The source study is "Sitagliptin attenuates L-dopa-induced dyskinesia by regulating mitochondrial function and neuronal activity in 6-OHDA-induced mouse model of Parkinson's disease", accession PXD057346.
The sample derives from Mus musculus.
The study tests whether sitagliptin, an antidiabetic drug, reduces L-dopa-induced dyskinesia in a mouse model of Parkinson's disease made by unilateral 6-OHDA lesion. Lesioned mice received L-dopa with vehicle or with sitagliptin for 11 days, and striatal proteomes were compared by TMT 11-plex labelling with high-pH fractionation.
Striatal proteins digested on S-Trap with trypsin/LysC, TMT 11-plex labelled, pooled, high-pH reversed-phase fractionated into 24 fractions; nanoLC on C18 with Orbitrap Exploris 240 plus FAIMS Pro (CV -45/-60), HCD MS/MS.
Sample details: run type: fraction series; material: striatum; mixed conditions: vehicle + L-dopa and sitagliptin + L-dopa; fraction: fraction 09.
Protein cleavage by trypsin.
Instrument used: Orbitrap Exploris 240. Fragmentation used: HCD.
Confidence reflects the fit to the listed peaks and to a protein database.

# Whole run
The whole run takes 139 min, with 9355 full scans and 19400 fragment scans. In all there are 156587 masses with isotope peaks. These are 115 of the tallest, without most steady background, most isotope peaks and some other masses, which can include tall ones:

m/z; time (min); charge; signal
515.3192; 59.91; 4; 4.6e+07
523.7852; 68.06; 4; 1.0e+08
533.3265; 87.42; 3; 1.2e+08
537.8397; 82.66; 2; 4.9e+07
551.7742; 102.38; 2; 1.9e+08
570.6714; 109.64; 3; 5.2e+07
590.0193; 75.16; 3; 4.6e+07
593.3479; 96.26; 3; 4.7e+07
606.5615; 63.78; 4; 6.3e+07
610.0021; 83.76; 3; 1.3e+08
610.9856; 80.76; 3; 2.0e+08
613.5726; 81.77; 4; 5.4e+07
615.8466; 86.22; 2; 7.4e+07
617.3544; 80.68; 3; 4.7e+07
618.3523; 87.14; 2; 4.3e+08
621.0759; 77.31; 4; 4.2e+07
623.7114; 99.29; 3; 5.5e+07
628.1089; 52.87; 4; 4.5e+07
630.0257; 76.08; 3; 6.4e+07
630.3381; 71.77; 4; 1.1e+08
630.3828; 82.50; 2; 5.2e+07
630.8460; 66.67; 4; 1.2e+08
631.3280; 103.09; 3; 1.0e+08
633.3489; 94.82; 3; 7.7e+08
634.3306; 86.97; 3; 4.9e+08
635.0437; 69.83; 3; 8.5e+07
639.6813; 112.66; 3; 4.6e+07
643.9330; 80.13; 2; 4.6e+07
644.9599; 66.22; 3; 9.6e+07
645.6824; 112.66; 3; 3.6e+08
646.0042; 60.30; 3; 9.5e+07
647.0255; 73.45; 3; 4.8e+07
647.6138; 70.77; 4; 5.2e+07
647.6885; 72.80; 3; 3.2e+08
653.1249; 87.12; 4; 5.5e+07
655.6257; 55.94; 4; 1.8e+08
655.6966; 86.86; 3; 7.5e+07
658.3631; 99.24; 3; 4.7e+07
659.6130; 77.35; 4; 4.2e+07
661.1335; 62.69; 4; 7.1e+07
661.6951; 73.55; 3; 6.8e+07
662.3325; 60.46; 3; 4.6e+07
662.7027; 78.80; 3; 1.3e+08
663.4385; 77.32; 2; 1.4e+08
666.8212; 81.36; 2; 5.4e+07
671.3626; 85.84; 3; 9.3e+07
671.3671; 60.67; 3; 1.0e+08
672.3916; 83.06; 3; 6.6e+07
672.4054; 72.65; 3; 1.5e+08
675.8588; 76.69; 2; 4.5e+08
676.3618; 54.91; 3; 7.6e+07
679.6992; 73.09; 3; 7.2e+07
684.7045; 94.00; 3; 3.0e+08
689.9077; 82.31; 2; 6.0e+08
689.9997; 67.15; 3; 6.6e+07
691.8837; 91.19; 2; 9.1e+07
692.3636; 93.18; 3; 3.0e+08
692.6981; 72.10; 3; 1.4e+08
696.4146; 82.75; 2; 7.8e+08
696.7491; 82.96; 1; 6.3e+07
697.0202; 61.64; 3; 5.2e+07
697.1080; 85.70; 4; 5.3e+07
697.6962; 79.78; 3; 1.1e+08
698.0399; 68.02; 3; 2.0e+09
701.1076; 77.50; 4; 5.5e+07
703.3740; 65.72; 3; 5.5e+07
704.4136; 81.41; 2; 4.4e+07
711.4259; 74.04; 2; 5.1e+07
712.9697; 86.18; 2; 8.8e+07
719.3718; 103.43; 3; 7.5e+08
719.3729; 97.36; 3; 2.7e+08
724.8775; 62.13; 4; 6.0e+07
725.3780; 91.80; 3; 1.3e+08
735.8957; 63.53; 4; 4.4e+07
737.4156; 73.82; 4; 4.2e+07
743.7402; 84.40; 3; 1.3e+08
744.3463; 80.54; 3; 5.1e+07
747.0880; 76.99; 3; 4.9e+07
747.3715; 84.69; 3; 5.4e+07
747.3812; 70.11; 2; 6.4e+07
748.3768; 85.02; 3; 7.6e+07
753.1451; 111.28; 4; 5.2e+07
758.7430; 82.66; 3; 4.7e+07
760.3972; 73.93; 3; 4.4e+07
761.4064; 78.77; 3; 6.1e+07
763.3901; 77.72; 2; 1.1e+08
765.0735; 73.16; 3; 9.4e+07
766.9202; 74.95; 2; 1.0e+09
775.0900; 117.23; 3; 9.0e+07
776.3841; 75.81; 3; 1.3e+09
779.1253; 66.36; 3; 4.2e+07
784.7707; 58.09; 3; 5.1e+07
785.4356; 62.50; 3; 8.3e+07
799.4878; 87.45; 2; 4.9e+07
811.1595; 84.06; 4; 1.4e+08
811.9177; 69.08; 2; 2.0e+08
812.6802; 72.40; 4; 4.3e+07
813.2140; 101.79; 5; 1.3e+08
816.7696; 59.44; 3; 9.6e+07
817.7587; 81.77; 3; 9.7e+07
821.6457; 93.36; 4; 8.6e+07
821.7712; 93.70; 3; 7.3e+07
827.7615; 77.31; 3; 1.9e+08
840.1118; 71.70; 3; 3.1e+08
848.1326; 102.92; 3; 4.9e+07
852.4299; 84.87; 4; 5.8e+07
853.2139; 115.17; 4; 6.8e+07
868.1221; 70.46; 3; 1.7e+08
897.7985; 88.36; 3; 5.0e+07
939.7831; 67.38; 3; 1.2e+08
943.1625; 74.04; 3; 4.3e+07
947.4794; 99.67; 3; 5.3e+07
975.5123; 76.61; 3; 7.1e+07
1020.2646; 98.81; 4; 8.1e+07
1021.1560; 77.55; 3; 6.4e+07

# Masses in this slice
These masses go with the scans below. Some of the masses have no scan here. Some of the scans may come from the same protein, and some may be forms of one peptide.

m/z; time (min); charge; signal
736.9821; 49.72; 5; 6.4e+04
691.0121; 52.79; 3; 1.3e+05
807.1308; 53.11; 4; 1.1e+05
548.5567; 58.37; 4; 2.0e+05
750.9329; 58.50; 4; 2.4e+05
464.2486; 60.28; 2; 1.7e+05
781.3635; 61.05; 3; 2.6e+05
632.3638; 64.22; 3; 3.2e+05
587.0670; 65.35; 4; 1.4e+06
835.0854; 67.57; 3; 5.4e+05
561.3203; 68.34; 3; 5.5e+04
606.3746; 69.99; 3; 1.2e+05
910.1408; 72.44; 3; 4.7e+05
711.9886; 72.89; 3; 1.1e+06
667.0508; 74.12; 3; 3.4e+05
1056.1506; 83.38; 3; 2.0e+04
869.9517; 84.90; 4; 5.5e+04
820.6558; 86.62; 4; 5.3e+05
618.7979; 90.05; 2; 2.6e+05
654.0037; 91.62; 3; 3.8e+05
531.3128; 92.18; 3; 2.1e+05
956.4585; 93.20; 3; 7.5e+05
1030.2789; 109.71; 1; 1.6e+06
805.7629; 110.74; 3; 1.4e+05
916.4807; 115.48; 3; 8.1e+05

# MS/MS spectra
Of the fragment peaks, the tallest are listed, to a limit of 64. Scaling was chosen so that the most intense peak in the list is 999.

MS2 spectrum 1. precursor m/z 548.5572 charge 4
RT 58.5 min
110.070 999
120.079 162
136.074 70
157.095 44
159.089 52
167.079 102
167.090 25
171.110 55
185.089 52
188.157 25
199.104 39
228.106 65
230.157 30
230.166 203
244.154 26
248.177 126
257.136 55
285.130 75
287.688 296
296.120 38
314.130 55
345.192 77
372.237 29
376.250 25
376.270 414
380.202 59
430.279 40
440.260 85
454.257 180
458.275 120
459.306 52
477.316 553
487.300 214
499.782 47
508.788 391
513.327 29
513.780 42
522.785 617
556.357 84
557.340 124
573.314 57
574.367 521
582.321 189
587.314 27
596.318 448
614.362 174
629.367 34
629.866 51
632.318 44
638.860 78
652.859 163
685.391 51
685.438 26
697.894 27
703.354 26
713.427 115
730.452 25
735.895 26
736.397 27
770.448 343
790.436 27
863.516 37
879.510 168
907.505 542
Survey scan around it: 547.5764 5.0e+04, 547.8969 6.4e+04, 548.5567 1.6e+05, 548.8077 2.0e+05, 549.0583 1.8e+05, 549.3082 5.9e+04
Top hit: (tmt)-DLVGVGHHFLPSEPTK(tmt) (very high)
Ion assignments: 110.070 (H immonium); 120.079 (F immonium); 157.095 (int VG); 167.079 (int PS-18); 171.110 (int PT-28); 185.089 (int PS); 199.104 (int PT); 230.157 (y2-18^2+); 230.166 (intact tag); 257.136 (int HF-28); 285.130 (int HF); 287.688 (y3^2+); 296.120 (int PSE-18); 314.130 (int PSE); 345.192 (b1); 376.270 (y1); 430.279 (a2); 440.260 (b2-18); 454.257 (b7^2+); 458.275 (b2); 459.306 (y2-18); 477.316 (y2); 513.780 (b8-18^2+); 522.785 (b8^2+); 556.357 (y3-18); 557.340 (b3); 574.367 (y3); 587.314 (b9-18^2+); 596.318 (b9^2+); 614.362 (b4); 652.859 (b10^2+); 685.391 (y4-18); 685.438 (a5); 713.427 (b5); 735.895 (b12-18^2+); 736.397 (b12-18^2+ isotope); 770.448 (b6); 790.436 (y5); 879.510 (a7); 907.505 (b7)

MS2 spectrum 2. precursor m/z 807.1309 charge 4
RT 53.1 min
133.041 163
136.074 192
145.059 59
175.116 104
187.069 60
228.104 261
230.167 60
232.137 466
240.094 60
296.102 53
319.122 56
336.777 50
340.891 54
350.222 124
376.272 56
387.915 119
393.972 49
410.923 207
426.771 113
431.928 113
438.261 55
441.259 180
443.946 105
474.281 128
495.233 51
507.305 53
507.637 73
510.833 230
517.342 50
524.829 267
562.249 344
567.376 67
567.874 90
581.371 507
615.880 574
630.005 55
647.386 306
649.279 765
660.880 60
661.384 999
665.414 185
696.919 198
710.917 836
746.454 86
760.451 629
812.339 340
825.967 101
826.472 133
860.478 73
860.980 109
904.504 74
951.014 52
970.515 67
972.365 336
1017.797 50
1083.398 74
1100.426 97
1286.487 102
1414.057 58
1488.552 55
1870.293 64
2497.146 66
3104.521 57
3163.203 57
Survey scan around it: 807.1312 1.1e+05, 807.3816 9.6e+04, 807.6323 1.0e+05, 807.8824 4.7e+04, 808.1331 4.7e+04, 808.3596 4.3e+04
Top hit: (tmt)-AHK(tmt)GPVLC(cam)VVMSSN(deam)GEQC(cam)YSGGTDGR (high)
Ion assignments: 133.041 (C(cam) immonium); 136.074 (Y immonium); 145.059 (int SG); 175.116 (y1); 187.069 (int GE); 230.167 (intact tag); 232.137 (y2); 350.222 (b6^3+); 387.915 (b7^3+); 426.771 (b4^2+); 438.261 (b2); 441.259 (b8^3+); 474.281 (b9^3+); 507.305 (b10^3+); 507.637 (b10^3+ isotope); 524.829 (b6^2+); 562.249 (y6); 581.371 (b7^2+); 649.279 (y7); 661.384 (b8^2+); 710.917 (b9^2+); 760.451 (b10^2+); 812.339 (y8); 825.967 (b11^2+); 826.472 (b11^2+ isotope); 860.478 (b12-18^2+); 860.980 (b12-17^2+); 970.515 (b14^2+); 972.365 (y9); 1017.797 (b25^3+); 1083.398 (y10-17); 1100.426 (y10); 1286.487 (y12); 1488.552 (y14)

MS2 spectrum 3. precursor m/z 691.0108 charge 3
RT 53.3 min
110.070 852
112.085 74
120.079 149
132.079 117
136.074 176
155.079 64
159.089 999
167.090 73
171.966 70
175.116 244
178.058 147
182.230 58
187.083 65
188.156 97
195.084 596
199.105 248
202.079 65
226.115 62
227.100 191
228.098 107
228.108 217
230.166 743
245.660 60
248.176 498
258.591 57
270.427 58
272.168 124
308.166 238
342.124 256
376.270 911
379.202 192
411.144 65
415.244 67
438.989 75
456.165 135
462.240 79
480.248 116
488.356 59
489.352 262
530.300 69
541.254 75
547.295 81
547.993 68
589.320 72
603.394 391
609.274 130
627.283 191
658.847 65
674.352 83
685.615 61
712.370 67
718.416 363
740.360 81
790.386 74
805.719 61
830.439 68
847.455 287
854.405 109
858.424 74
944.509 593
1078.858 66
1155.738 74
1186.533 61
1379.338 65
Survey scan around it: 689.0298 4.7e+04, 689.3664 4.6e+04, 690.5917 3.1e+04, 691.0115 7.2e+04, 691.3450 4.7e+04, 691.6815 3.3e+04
Top hit: GHIATM(ox)LNSWPEDNIK(tmt) (very high)
Ion assignments: 110.070 (H immonium); 159.089 (W immonium); 167.090 (a2); 195.084 (b2); 199.105 (int PE-28); 202.079 (int NS); 227.100 (int PE); 230.166 (intact tag); 308.166 (b3); 342.124 (int PED); 376.270 (y1); 379.202 (b4); 456.165 (int PEDN); 462.240 (b5-18); 480.248 (b5); 489.352 (y2); 603.394 (y3); 609.274 (b6-18); 627.283 (b6); 712.370 (a7); 718.416 (y4); 740.360 (b7); 830.439 (y5-17); 847.455 (y5); 854.405 (b8); 944.509 (y6)

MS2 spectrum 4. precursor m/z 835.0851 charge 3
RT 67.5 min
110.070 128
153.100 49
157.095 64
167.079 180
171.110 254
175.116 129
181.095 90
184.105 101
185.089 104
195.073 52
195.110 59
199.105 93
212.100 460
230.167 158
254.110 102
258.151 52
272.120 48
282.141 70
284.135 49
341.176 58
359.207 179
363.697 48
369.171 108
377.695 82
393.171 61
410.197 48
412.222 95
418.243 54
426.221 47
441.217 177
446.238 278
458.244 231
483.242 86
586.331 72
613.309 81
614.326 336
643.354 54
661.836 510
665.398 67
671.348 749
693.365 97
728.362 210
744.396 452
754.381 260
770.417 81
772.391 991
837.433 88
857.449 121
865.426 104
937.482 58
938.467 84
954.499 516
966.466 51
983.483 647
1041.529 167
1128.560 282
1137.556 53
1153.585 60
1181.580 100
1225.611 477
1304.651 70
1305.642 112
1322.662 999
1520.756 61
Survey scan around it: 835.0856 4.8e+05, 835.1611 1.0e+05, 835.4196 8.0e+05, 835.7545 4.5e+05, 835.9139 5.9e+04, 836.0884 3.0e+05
Top hit: (tmt)-ESPAGTPNPTPPSSPSVGGVPWR (very high)
Ion assignments: 157.095 (int VG); 167.079 (int SP-18); 171.110 (int TP-28); 175.116 (y1); 181.095 (int TP-18); 184.105 (int PN-28); 185.089 (int SP); 195.110 (int PP); 199.105 (int TP); 212.100 (int PN); 230.167 (intact tag); 254.110 (int PSS-18); 272.120 (int PSS); 282.141 (int PPS); 284.135 (int PW); 341.176 (int PSVG); 359.207 (b1); 369.171 (int PPSS); 410.197 (int TPNP); 418.243 (a2); 441.217 (y3-17); 446.238 (b2); 458.244 (y3); 586.331 (a4); 613.309 (y12^2+); 614.326 (b4); 643.354 (a5); 661.836 (y13^2+); 671.348 (b5); 744.396 (a6); 754.381 (b6-18); 770.417 (y7); 772.391 (b6); 857.449 (y8); 954.499 (y9); 983.483 (b8); 1041.529 (y10); 1128.560 (y11); 1153.585 (a10); 1181.580 (b10); 1225.611 (y12); 1304.651 (y13-18); 1305.642 (y13-17); 1322.662 (y13); 1520.756 (y15)

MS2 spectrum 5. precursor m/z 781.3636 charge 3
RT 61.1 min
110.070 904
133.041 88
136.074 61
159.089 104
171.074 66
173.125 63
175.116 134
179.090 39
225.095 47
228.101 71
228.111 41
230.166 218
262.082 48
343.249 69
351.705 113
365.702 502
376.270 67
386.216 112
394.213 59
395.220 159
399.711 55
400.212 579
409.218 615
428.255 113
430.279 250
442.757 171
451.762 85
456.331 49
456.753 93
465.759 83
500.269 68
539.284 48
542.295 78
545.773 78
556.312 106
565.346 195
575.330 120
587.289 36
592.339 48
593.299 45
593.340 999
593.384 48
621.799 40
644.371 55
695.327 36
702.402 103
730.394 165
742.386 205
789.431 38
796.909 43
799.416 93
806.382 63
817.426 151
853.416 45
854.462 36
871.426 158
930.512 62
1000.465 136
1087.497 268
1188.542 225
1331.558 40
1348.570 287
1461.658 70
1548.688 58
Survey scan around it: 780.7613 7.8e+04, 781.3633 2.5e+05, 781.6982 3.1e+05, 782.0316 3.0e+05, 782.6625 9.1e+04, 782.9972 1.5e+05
Top hit: (tmt)-LSYHSIC(cam)TSEEWQGLM(ox)R (very high)
Ion assignments: 110.070 (H immonium); 133.041 (C(cam) immonium); 136.074 (Y immonium); 159.089 (W immonium); 175.116 (y1); 225.095 (int HS); 230.166 (intact tag); 262.082 (int C(cam)T); 343.249 (b1); 365.702 (b4^2+); 400.212 (b5-18^2+); 409.218 (b5^2+); 428.255 (y4-64); 430.279 (b2); 456.753 (b6-18^2+); 465.759 (b6^2+); 545.773 (b7^2+); 556.312 (y5-64); 565.346 (a3); 575.330 (b3-18); 587.289 (b8-18^2+); 593.340 (b3); 695.327 (b10-18^2+); 702.402 (a4); 730.394 (b4); 742.386 (y6-64); 789.431 (a5); 799.416 (b5-18); 806.382 (y6); 817.426 (b5); 871.426 (y7-64); 930.512 (b6); 1000.465 (y8-64); 1087.497 (y9-64); 1188.542 (y10-64); 1348.570 (y11-64); 1461.658 (y12-64); 1548.688 (y13-64)

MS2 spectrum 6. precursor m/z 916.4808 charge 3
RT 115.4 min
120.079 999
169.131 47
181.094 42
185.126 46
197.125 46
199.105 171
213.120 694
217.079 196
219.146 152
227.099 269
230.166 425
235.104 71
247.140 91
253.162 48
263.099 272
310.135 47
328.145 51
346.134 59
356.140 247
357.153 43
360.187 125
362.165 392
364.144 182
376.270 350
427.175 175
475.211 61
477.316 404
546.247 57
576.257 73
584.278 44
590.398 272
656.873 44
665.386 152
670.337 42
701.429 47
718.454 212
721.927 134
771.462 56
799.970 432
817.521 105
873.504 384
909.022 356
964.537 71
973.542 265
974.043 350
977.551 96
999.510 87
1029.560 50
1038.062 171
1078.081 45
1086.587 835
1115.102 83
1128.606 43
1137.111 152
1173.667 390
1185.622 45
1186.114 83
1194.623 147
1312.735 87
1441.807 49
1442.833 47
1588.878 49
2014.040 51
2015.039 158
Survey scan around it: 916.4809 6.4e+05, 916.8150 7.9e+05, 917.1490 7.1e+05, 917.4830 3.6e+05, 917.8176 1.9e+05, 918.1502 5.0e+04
Top hit: (ac)-AVFDTPEEAFGVLRPVC(cam)VQLTK(tmt) (very high)
Ion assignments: 120.079 (F immonium); 169.131 (int PV-28); 181.094 (int TP-18); 185.126 (a2); 197.125 (int PV); 199.105 (int TP); 213.120 (b2); 217.079 (int DT); 219.146 (int VF-28); 227.099 (int PE); 230.166 (intact tag); 235.104 (int FD-28); 247.140 (int VF); 263.099 (int FD); 310.135 (int TPE-18); 328.145 (int TPE); 346.134 (int FDT-18); 356.140 (int PEE); 357.153 (int PVC(cam)); 360.187 (b3); 362.165 (int VFD); 364.144 (int FDT); 376.270 (y1); 427.175 (int PEEA); 475.211 (b4); 477.316 (y2); 576.257 (b5); 584.278 (int PVC(cam)VQ); 590.398 (y3); 656.873 (y9-17^2+); 665.386 (y9^2+); 701.429 (y4-17); 718.454 (y4); 721.927 (y10^2+); 771.462 (y11^2+); 799.970 (y12^2+); 817.521 (y5); 873.504 (y13^2+); 909.022 (y14^2+); 964.537 (y15-18^2+); 973.542 (y15^2+); 974.043 (y15^2+ isotope); 977.551 (y6); 1038.062 (y16^2+); 1078.081 (y17-17^2+); 1086.587 (y17^2+); 1128.606 (y18-17^2+); 1137.111 (y18^2+); 1173.667 (y8); 1185.622 (y19-18^2+); 1186.114 (y19-17^2+); 1194.623 (y19^2+); 1312.735 (y9-17)

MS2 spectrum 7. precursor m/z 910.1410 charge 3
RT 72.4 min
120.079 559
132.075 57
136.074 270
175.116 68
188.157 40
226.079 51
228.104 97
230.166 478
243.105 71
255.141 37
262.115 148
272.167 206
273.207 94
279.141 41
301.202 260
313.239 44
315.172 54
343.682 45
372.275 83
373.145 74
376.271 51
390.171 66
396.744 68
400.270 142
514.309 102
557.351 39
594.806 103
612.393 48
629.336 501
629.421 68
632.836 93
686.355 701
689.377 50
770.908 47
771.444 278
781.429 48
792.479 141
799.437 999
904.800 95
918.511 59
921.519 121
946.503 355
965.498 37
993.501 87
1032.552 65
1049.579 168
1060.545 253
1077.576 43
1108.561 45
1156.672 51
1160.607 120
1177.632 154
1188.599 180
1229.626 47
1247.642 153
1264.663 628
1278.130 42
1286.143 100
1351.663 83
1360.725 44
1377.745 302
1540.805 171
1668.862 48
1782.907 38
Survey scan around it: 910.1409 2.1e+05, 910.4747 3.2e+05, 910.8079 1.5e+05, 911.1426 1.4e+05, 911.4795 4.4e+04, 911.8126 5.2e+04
Top hit: (tmt)-AVNDGLFNQYISQQEYK(tmt)PR (very high)
Ion assignments: 120.079 (F immonium); 136.074 (Y immonium); 175.116 (y1); 230.166 (intact tag); 243.105 (int NQ); 255.141 (y2-17); 262.115 (int FN); 272.167 (y2); 273.207 (a1); 301.202 (b1); 372.275 (a2); 390.171 (int FNQ); 396.744 (y4^2+); 400.270 (b2); 514.309 (b3); 612.393 (y3-17); 629.336 (b4); 629.421 (y3); 632.836 (y8^2+); 686.355 (b5); 689.377 (y9^2+); 770.908 (y10^2+); 771.444 (a6); 781.429 (b6-18); 792.479 (y4); 799.437 (b6); 918.511 (a7); 921.519 (y5); 946.503 (b7); 965.498 (y13^2+); 1032.552 (y6-17); 1049.579 (y6); 1060.545 (b8); 1160.607 (y7-17); 1177.632 (y7); 1188.599 (b9); 1247.642 (y8-17); 1264.663 (y8); 1351.663 (b10); 1360.725 (y9-17); 1377.745 (y9); 1540.805 (y10); 1668.862 (y11); 1782.907 (y12)

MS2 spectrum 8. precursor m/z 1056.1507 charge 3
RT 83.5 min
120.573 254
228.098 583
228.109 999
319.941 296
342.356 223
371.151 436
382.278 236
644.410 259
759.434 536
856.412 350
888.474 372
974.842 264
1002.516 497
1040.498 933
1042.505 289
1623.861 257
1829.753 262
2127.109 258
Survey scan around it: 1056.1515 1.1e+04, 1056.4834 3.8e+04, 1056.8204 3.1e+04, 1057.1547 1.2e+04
Top hit: (tmt)-TISIDENMEPSPTGDFYPSPNSPAAGSR (low)
Ion assignments: 371.151 (int PTGD); 644.410 (b4); 759.434 (b5); 856.412 (y9); 888.474 (b6); 1002.516 (b7); 1040.498 (y11)

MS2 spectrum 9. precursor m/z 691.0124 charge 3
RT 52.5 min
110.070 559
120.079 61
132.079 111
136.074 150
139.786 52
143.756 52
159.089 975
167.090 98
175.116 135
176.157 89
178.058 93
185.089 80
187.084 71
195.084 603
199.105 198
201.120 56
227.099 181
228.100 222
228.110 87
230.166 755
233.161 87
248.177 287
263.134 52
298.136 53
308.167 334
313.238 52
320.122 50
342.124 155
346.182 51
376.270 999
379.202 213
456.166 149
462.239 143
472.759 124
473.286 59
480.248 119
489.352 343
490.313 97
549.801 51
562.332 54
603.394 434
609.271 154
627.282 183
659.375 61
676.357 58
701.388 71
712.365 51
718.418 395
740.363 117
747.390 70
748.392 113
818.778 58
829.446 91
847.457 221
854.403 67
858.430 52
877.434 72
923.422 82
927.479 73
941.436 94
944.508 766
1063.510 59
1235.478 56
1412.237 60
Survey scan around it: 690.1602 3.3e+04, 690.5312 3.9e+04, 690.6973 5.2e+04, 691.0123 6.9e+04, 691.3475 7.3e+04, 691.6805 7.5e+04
Same precursor as scan 3. Shared peaks include that scan's b7, b8, y1, y2, y3, y4, y5 and y6.
Top hit: GHIATM(ox)LNSWPEDNIK(tmt) (very high)
Ion assignments: 110.070 (H immonium); 159.089 (W immonium); 167.090 (a2); 195.084 (b2); 199.105 (int PE-28); 227.099 (int PE); 230.166 (intact tag); 308.167 (b3); 320.122 (int ATM(ox)); 342.124 (int PED); 376.270 (y1); 379.202 (b4); 456.166 (int PEDN); 462.239 (b5-18); 472.759 (y6^2+); 480.248 (b5); 489.352 (y2); 603.394 (y3); 609.271 (b6-18); 627.282 (b6); 701.388 (y4-17); 712.365 (a7); 718.418 (y4); 740.363 (b7); 829.446 (y5-18); 847.457 (y5); 854.403 (b8); 877.434 (b9-64); 923.422 (b9-18); 927.479 (y6-17); 941.436 (b9); 944.508 (y6); 1063.510 (b10-64)

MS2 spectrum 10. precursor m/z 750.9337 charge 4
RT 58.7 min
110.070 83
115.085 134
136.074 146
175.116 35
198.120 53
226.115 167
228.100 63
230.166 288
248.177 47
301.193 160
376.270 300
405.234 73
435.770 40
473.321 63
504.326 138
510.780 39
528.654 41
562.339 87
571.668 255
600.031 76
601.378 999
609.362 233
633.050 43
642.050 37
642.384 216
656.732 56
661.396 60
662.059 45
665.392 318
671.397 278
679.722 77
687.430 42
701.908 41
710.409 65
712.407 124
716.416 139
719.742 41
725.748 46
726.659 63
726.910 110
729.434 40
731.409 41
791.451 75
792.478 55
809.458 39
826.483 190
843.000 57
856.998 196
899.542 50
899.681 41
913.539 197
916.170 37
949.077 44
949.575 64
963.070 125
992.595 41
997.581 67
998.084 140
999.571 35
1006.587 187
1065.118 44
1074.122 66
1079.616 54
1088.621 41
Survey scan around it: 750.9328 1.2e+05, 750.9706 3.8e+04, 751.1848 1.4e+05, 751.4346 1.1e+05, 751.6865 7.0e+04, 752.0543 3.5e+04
Top hit: (tmt)-GPK(tmt)EEVK(tmt)QELVSYPQPQK(tmt) (very high)
Ion assignments: 136.074 (Y immonium); 198.120 (int PQ-28); 226.115 (int PQ); 230.166 (intact tag); 301.193 (y3^2+); 376.270 (y1); 405.234 (y5-17^2+); 435.770 (b4^2+); 504.326 (y2); 528.654 (b8^3+); 571.668 (b9^3+); 601.378 (y3); 609.362 (b10^3+); 642.384 (b11^3+); 671.397 (b12^3+); 712.407 (y4-17); 725.748 (b13^3+); 729.434 (y4); 792.478 (b8^2+); 809.458 (y5-17); 826.483 (y5); 856.998 (b9^2+); 913.539 (b10^2+); 963.070 (b11^2+); 997.581 (b12-18^2+); 998.084 (b12-18^2+ isotope); 999.571 (b5); 1006.587 (b12^2+)

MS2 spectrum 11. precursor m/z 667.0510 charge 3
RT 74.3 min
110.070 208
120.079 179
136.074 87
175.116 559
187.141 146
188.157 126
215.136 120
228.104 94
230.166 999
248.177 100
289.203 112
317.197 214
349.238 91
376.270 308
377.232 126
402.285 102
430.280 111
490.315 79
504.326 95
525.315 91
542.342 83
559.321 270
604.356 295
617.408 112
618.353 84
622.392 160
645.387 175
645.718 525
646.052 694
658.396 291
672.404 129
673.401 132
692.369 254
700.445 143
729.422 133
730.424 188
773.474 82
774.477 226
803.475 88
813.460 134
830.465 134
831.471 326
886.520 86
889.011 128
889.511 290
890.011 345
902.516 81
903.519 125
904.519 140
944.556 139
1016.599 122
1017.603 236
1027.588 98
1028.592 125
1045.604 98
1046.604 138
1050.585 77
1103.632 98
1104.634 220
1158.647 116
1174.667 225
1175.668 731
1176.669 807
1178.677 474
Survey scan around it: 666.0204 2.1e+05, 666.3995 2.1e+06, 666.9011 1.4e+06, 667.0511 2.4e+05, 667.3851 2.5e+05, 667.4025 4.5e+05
Top hit: (tmt)-FLSDK(tmt)WM(ox)LQK(tmt) (high)
Ion assignments: 120.079 (F immonium); 230.166 (intact tag); 349.238 (a1); 376.270 (y1); 377.232 (b1); 490.315 (b2); 504.326 (y2); 525.315 (b5^2+); 617.408 (y3); 618.353 (b6^2+); 645.718 (p-64^3+); 646.052 (p-64^3+ isotope); 692.369 (b4); 700.445 (y4-64); 886.520 (y5-64)

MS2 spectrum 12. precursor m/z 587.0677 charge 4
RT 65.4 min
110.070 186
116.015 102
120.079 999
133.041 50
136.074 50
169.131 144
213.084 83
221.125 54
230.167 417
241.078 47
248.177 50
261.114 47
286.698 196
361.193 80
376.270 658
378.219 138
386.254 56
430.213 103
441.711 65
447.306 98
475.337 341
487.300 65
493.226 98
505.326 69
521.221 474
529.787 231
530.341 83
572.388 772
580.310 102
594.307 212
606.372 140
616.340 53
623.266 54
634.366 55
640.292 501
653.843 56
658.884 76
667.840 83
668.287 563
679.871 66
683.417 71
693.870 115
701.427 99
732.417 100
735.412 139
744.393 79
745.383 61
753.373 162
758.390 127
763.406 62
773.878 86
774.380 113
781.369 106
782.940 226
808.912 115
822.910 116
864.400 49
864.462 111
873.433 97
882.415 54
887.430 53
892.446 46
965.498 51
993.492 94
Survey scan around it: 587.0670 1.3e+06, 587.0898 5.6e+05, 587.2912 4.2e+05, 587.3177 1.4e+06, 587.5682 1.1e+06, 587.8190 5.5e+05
Top hit: RGFC(cam)FITFK(tmt)EEEPVK(tmt) (very high)
Ion assignments: 120.079 (F immonium); 133.041 (C(cam) immonium); 230.167 (intact tag); 261.114 (b4^2+); 286.698 (y3^2+); 361.193 (b3); 376.270 (y1); 441.711 (b7^2+); 475.337 (y2); 487.300 (int K(tmt)E); 493.226 (a4); 505.326 (int FK(tmt)); 521.221 (b4); 572.388 (y3); 606.372 (int TFK(tmt)); 616.340 (int K(tmt)EE); 634.366 (int FK(tmt)E); 640.292 (a5); 658.884 (y7^2+); 668.287 (b5); 683.417 (y4-18); 693.870 (b9^2+); 701.427 (y4); 732.417 (y8^2+); 735.412 (int TFK(tmt)E); 745.383 (int K(tmt)EEE); 753.373 (a6); 758.390 (b10^2+); 763.406 (int FK(tmt)EE); 781.369 (b6); 782.940 (y9^2+); 822.910 (b11^2+); 864.400 (b7-18); 882.415 (b7); 887.430 (b12^2+)

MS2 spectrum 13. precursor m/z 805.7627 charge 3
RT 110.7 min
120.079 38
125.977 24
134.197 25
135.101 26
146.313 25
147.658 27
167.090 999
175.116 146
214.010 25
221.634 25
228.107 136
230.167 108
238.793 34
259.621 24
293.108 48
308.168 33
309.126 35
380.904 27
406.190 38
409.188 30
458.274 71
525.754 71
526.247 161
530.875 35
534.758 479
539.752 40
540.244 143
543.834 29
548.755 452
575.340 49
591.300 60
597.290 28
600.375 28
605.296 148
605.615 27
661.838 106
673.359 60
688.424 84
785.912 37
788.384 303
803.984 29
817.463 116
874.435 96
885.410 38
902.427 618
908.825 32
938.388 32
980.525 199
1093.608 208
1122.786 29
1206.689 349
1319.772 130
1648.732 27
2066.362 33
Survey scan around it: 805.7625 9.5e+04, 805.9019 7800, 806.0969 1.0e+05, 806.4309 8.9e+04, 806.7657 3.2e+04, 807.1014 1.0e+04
Top hit: (tmt)-LDTGGDNH(cam)LLLYELSSIIR (high)
Ion assignments: 175.116 (y1); 230.167 (intact tag); 293.108 (int YE); 308.168 (int H(cam)L); 309.126 (int NH(cam)); 406.190 (int LYE); 458.274 (b2); 539.752 (b8-18^2+); 540.244 (b8-17^2+); 548.755 (b8^2+); 575.340 (y5); 605.296 (b9^2+); 661.838 (b10^2+); 673.359 (b5); 688.424 (y6); 788.384 (b6); 817.463 (y7); 874.435 (a7); 902.427 (b7); 980.525 (y8); 1093.608 (y9); 1206.689 (y10); 1319.772 (y11)

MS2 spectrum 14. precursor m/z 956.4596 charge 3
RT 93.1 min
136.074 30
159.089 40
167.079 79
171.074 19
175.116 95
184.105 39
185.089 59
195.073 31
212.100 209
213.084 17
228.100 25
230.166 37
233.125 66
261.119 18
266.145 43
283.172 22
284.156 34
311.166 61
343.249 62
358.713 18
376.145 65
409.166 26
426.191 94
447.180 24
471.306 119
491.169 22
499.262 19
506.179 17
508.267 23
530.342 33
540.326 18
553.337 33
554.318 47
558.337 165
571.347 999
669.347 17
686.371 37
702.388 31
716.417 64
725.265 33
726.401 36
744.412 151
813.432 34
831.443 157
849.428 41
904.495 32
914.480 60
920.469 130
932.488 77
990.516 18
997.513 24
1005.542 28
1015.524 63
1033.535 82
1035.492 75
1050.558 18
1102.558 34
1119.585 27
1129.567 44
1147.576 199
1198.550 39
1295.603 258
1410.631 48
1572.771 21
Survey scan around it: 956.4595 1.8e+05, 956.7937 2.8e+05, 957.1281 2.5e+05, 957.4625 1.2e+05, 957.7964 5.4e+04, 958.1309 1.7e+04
Top hit: (tmt)-IQSWSTTNPNVDPYDAYDPSVLR (very high)
Ion assignments: 136.074 (Y immonium); 159.089 (W immonium); 167.079 (int PS-18); 175.116 (y1); 184.105 (int NP-28); 185.089 (int PS); 212.100 (int NP); 213.084 (int DP); 230.166 (intact tag); 233.125 (int PY-28); 261.119 (int PY); 266.145 (int PSV-18); 284.156 (int PSV); 311.166 (int PNV); 343.249 (b1); 376.145 (int DPY); 426.191 (int PNVD); 447.180 (int PYDA); 471.306 (b2); 491.169 (int DPYD); 530.342 (a3); 540.326 (b3-18); 553.337 (y5-18); 554.318 (y5-17); 558.337 (b3); 571.347 (y5); 669.347 (y6-17); 686.371 (y6); 716.417 (a4); 725.265 (int PYDAYD); 726.401 (b4-18); 744.412 (b4); 813.432 (b5-18); 831.443 (b5); 849.428 (y7); 904.495 (a6); 914.480 (b6-18); 920.469 (y8); 932.488 (b6); 1005.542 (a7); 1015.524 (b7-18); 1033.535 (b7); 1035.492 (y9); 1119.585 (a8); 1129.567 (b8-18); 1147.576 (b8); 1198.550 (y10); 1295.603 (y11); 1410.631 (y12); 1572.771 (b12)

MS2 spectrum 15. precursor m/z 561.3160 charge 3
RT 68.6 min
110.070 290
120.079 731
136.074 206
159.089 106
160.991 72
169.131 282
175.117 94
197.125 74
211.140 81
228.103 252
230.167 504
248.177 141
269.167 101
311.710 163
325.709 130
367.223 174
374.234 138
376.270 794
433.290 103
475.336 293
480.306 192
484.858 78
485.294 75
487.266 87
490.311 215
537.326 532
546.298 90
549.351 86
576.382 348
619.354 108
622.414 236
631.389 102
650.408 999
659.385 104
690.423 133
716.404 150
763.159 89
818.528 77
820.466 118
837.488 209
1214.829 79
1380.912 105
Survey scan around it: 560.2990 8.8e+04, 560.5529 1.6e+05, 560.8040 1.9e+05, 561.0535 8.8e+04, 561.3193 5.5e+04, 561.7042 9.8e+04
Top hit: (tmt)-TSAGLGFSLEGGK(tmt) (high)
Ion assignments: 120.079 (F immonium); 230.167 (intact tag); 376.270 (y1); 433.290 (y2); 490.311 (y3); 546.298 (b4); 619.354 (y4); 631.389 (a5); 659.385 (b5); 716.404 (b6)

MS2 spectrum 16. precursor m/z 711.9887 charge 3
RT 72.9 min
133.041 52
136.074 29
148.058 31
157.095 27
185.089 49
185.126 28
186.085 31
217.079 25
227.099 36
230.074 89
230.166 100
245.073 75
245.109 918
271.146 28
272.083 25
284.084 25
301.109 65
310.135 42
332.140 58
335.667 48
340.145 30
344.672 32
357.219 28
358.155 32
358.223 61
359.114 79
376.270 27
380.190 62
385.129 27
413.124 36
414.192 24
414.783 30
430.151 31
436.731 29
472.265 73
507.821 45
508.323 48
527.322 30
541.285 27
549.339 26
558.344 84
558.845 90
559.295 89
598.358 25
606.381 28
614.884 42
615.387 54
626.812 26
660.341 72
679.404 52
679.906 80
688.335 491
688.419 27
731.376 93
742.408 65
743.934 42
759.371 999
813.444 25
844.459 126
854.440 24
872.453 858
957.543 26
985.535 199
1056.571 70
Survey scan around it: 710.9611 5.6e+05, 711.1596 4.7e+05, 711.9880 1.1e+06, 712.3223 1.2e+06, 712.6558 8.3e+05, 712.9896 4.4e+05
Top hit: (tmt)-QNSEALIANDELDC(cam)SPE (very high)
Ion assignments: 133.041 (C(cam) immonium); 148.058 (y1); 157.095 (int SP-28); 185.089 (int SP); 185.126 (int AL); 186.085 (int AN); 217.079 (int SE); 227.099 (y2-18); 230.074 (int ND); 230.166 (intact tag); 245.073 (int DE); 245.109 (y2); 301.109 (int AND); 332.140 (y3); 340.145 (int DEL-18); 358.155 (int DEL); 358.223 (b1); 359.114 (int NDE); 414.192 (int IAND); 430.151 (int ANDE); 472.265 (b2); 541.285 (b3-18); 559.295 (b3); 660.341 (a4); 688.335 (b4); 731.376 (a5); 759.371 (b5); 844.459 (a6); 854.440 (b6-18); 872.453 (b6); 957.543 (a7); 985.535 (b7); 1056.571 (b8)

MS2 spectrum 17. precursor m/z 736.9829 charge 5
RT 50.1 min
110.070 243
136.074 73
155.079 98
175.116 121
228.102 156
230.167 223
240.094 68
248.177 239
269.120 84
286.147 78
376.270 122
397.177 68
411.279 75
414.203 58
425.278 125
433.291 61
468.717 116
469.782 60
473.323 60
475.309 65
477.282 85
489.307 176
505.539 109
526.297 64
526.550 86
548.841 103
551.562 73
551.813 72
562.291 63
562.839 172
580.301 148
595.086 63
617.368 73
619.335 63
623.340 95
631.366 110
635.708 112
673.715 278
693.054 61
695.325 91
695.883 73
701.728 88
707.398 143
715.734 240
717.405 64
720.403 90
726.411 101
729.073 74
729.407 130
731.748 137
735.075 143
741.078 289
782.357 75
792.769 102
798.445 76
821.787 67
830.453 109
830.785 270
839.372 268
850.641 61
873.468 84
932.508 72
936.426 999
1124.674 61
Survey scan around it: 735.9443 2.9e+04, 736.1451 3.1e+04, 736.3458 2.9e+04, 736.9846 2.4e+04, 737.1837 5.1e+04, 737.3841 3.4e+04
Top hit: (tmt)-K(tmt)YVQFHEGK(tmt)VDTTPGNQQPGSDEYLR (very high)
Ion assignments: 110.070 (H immonium); 136.074 (Y immonium); 155.079 (int PG); 175.116 (y1); 230.167 (intact tag); 269.120 (int PGN); 397.177 (int PGNQ); 425.278 (b3^2+); 468.717 (y8^2+); 489.307 (b4^2+); 562.291 (y4-18); 562.839 (b5^2+); 580.301 (y4); 631.366 (b6^2+); 673.715 (b11^3+); 695.325 (y5); 695.883 (b7^2+); 707.398 (b12^3+); 741.078 (b13^3+); 782.357 (y6); 830.453 (b16^3+); 830.785 (b16^3+ isotope); 839.372 (y7); 936.426 (y8); 1124.674 (b5)

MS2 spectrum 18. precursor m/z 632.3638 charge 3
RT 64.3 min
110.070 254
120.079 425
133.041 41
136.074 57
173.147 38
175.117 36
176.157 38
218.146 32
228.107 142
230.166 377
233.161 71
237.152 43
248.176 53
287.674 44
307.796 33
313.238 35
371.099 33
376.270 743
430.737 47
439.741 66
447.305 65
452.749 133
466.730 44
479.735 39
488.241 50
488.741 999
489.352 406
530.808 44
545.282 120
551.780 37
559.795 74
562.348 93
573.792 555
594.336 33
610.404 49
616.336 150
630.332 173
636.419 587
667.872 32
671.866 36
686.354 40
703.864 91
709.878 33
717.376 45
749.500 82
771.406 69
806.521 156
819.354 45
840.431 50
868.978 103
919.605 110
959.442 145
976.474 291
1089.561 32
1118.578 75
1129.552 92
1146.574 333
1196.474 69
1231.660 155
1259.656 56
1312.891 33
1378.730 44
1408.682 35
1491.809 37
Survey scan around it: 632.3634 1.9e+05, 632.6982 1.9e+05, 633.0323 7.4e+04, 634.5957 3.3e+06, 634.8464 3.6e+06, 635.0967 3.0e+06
Top hit: (tmt)-SRETGTDLGIFIK(tmt) (very high)
Ion assignments: 120.079 (F immonium); 230.166 (intact tag); 237.152 (b2^2+); 376.270 (y1); 479.735 (b7-18^2+); 488.741 (b7^2+); 489.352 (y2); 545.282 (b8^2+); 573.792 (b9^2+); 630.332 (b10^2+); 636.419 (y3); 686.354 (b4-17); 703.864 (b11^2+); 749.500 (y4); 806.521 (y5); 919.605 (y6); 959.442 (b7-17); 976.474 (b7); 1089.561 (b8); 1118.578 (a9); 1129.552 (b9-17); 1146.574 (b9); 1231.660 (a10); 1259.656 (b10)

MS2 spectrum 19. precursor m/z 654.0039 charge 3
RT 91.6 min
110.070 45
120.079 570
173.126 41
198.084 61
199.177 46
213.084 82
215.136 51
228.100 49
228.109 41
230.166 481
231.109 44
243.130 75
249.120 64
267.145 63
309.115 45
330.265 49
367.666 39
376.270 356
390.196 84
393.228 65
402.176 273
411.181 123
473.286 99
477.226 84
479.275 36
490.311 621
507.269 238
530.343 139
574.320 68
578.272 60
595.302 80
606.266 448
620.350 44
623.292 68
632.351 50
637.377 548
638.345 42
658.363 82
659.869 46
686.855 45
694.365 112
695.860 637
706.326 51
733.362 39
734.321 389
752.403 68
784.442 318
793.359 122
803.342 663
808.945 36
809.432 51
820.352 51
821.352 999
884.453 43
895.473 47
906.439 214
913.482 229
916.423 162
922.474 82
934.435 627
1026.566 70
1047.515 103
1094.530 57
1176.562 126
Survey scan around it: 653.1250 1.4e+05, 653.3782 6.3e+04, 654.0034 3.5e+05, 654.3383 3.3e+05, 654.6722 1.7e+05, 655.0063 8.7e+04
Top hit: (tmt)-C(cam)SEQSLIEFFNK(tmt) (very high)
Ion assignments: 120.079 (F immonium); 215.136 (int IE-28); 230.166 (intact tag); 243.130 (int IE); 376.270 (y1); 390.196 (b1); 473.286 (y2-17); 477.226 (b2); 490.311 (y2); 578.272 (a3); 606.266 (b3); 620.350 (y3-17); 637.377 (y3); 706.326 (a4); 734.321 (b4); 784.442 (y4); 793.359 (a5); 803.342 (b5-18); 821.352 (b5); 895.473 (y5-18); 906.439 (a6); 913.482 (y5); 916.423 (b6-18); 934.435 (b6); 1026.566 (y6); 1047.515 (b7); 1176.562 (b8)

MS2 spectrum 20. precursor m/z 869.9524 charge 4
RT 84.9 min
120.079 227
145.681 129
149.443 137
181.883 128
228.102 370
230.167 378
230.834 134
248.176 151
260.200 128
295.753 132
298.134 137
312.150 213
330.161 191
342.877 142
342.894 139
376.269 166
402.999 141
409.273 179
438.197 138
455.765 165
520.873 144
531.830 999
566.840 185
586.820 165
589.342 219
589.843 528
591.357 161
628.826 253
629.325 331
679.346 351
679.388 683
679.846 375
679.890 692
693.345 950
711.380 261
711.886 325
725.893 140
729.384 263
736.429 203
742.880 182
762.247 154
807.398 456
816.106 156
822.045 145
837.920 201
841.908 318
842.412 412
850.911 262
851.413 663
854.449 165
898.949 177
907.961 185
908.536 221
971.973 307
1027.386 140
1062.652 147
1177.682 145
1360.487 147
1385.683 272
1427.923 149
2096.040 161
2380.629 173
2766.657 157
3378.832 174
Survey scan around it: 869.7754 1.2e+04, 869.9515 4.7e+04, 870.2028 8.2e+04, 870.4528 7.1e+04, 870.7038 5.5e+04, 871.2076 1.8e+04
Top hit: (tmt)-IREYFGGFGEVESIELPM(ox)DNK(tmt)TNK(tmt) (high)
Ion assignments: 120.079 (F immonium); 230.167 (intact tag); 312.150 (int ESI-18); 330.161 (int ESI); 376.269 (y1); 531.830 (y5^2+); 589.342 (y6^2+); 591.357 (y3); 628.826 (b9^2+); 629.325 (b9^2+ isotope); 679.388 (y8-64^2+); 679.890 (y8-64^2+ isotope); 693.345 (b10^2+); 711.380 (y8^2+); 711.886 (y8^2+ isotope); 742.880 (b11^2+); 807.398 (b12^2+); 841.908 (b13-18^2+); 842.412 (b13-18^2+ isotope); 850.911 (b13^2+); 898.949 (b14-17^2+); 971.973 (b15^2+); 1062.652 (y5); 1177.682 (y6); 1385.683 (b10)

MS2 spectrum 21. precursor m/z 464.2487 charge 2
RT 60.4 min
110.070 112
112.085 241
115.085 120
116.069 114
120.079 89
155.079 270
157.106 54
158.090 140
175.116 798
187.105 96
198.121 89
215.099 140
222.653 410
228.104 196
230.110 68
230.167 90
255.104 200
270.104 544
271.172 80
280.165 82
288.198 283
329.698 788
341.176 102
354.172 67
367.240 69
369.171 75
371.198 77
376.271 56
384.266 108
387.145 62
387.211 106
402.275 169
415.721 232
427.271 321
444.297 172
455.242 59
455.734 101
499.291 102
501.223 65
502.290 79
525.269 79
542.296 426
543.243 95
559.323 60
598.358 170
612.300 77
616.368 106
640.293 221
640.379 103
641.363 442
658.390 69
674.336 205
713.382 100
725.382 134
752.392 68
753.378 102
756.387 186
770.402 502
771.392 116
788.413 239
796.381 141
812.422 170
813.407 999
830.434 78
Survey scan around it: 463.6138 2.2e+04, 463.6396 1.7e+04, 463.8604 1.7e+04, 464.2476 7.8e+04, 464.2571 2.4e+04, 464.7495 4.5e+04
Top hit: unassigned

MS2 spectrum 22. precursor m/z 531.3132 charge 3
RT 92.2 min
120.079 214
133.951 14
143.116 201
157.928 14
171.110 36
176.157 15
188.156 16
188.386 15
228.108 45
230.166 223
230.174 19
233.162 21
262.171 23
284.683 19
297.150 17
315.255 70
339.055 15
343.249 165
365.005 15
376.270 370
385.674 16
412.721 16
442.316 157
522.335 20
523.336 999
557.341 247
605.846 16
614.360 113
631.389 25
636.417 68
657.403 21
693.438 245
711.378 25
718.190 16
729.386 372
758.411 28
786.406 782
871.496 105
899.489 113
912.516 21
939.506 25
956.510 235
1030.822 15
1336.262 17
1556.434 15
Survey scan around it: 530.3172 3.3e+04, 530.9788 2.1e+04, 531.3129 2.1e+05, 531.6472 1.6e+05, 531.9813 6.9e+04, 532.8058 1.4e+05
Top hit: (tmt)-IVDGDGLGIFK(tmt) (very high)
Ion assignments: 120.079 (F immonium); 143.116 (int GL-28); 171.110 (int GL); 230.166 (intact tag); 262.171 (y2^2+); 315.255 (a1); 343.249 (b1); 376.270 (y1); 442.316 (b2); 523.336 (y2); 557.341 (b3); 614.360 (b4); 636.417 (y3); 693.438 (y4); 711.378 (b5-18); 729.386 (b5); 758.411 (a6); 786.406 (b6); 871.496 (a7); 899.489 (b7); 956.510 (b8)

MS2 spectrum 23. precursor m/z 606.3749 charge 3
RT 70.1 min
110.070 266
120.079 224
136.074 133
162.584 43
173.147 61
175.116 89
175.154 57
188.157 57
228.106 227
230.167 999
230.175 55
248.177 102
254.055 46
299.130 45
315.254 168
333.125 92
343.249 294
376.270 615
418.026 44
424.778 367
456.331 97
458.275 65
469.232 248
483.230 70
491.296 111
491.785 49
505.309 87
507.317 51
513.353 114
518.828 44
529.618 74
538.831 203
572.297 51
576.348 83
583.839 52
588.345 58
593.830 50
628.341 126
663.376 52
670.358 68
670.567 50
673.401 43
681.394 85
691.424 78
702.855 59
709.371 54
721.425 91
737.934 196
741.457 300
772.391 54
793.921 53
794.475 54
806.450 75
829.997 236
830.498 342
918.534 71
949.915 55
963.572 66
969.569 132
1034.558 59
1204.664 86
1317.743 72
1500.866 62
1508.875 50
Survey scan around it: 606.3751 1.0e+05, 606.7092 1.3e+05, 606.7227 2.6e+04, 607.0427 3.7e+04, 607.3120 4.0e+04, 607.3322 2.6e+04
Top hit: (tmt)-IIGIDIN(deam)K(tmt)DK(tmt) (very high)
Ion assignments: 230.167 (intact tag); 315.254 (a1); 343.249 (b1); 376.270 (y1); 424.778 (y3^2+); 456.331 (b2); 491.296 (y2); 513.353 (b3); 538.831 (y5^2+); 681.394 (y8^2+); 721.425 (b9^2+); 737.934 (y9^2+); 741.457 (b5); 963.572 (y4); 969.569 (b7)

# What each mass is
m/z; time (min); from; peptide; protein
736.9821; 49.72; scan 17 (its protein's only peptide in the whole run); (tmt)-K(tmt)YVQFHEGK(tmt)VDTTPGNQQPGSDEYLR; Spata2 (rests on one peptide)
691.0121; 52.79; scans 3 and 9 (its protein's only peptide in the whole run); GHIATM(ox)LNSWPEDNIK(tmt); Me3 (rests on one peptide)
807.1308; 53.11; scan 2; (tmt)-AHK(tmt)GPVLC(cam)VVMSSN(deam)GEQC(cam)YSGGTDGR; Strn
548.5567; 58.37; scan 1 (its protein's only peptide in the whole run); (tmt)-DLVGVGHHFLPSEPTK(tmt); Phc2 (rests on one peptide)
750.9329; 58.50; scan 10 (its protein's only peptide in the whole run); (tmt)-GPK(tmt)EEVK(tmt)QELVSYPQPQK(tmt); Rbm6 (rests on one peptide)
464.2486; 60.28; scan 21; unknown; -
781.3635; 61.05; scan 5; (tmt)-LSYHSIC(cam)TSEEWQGLM(ox)R; Pde10a
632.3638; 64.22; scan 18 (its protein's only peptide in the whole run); (tmt)-SRETGTDLGIFIK(tmt); Pard3b (rests on one peptide)
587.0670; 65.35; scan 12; RGFC(cam)FITFK(tmt)EEEPVK(tmt); Hnrnpd
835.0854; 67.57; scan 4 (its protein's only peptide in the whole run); (tmt)-ESPAGTPNPTPPSSPSVGGVPWR; Brsk2 (rests on one peptide)
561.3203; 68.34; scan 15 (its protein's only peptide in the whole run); (tmt)-TSAGLGFSLEGGK(tmt); Il16 (rests on one peptide)
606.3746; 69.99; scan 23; (tmt)-IIGIDIN(deam)K(tmt)DK(tmt); Adh5 (or a close relative)
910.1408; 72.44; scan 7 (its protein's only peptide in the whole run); (tmt)-AVNDGLFNQYISQQEYK(tmt)PR; Mkln1 (rests on one peptide)
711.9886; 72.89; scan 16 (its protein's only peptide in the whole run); (tmt)-QNSEALIANDELDC(cam)SPE; Slc7a14 (rests on one peptide)
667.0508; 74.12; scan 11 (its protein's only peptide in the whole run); (tmt)-FLSDK(tmt)WM(ox)LQK(tmt); Cbs (rests on one peptide)
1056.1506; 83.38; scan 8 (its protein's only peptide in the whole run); (tmt)-TISIDENMEPSPTGDFYPSPNSPAAGSR (uncertain); Nfib, if the peptide is right (rests on one peptide)
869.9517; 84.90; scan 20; (tmt)-IREYFGGFGEVESIELPM(ox)DNK(tmt)TNK(tmt); Hnrnpd
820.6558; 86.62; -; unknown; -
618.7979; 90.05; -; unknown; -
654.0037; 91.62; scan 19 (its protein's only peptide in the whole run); (tmt)-C(cam)SEQSLIEFFNK(tmt); Rbl2 (rests on one peptide)
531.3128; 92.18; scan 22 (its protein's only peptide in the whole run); (tmt)-IVDGDGLGIFK(tmt); Cdh7 (rests on one peptide)
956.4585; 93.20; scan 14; (tmt)-IQSWSTTNPNVDPYDAYDPSVLR; Strn
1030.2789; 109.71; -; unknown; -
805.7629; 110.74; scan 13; (tmt)-LDTGGDNH(cam)LLLYELSSIIR; Pde10a
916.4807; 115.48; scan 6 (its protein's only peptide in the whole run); (ac)-AVFDTPEEAFGVLRPVC(cam)VQLTK(tmt); Tti1 (rests on one peptide)

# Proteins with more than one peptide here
- Scans 2 and 14: 2 peptides of Striatin (Strn, O55106). These scans cover residues 514-562 of its 780 residues.
- Scans 5 and 13: 2 peptides of cAMP and cAMP-inhibited cGMP 3',5'-cyclic phosphodiesterase 10A (Pde10a, Q8CA95). These scans cover residues 90-108 and 439-455 of its 790 residues.
- Scans 12 and 20: 2 peptides of Heterogeneous nuclear ribonucleoprotein D0 (Hnrnpd, Q60668). These scans cover residues 198-221 and 223-237 of its 355 residues.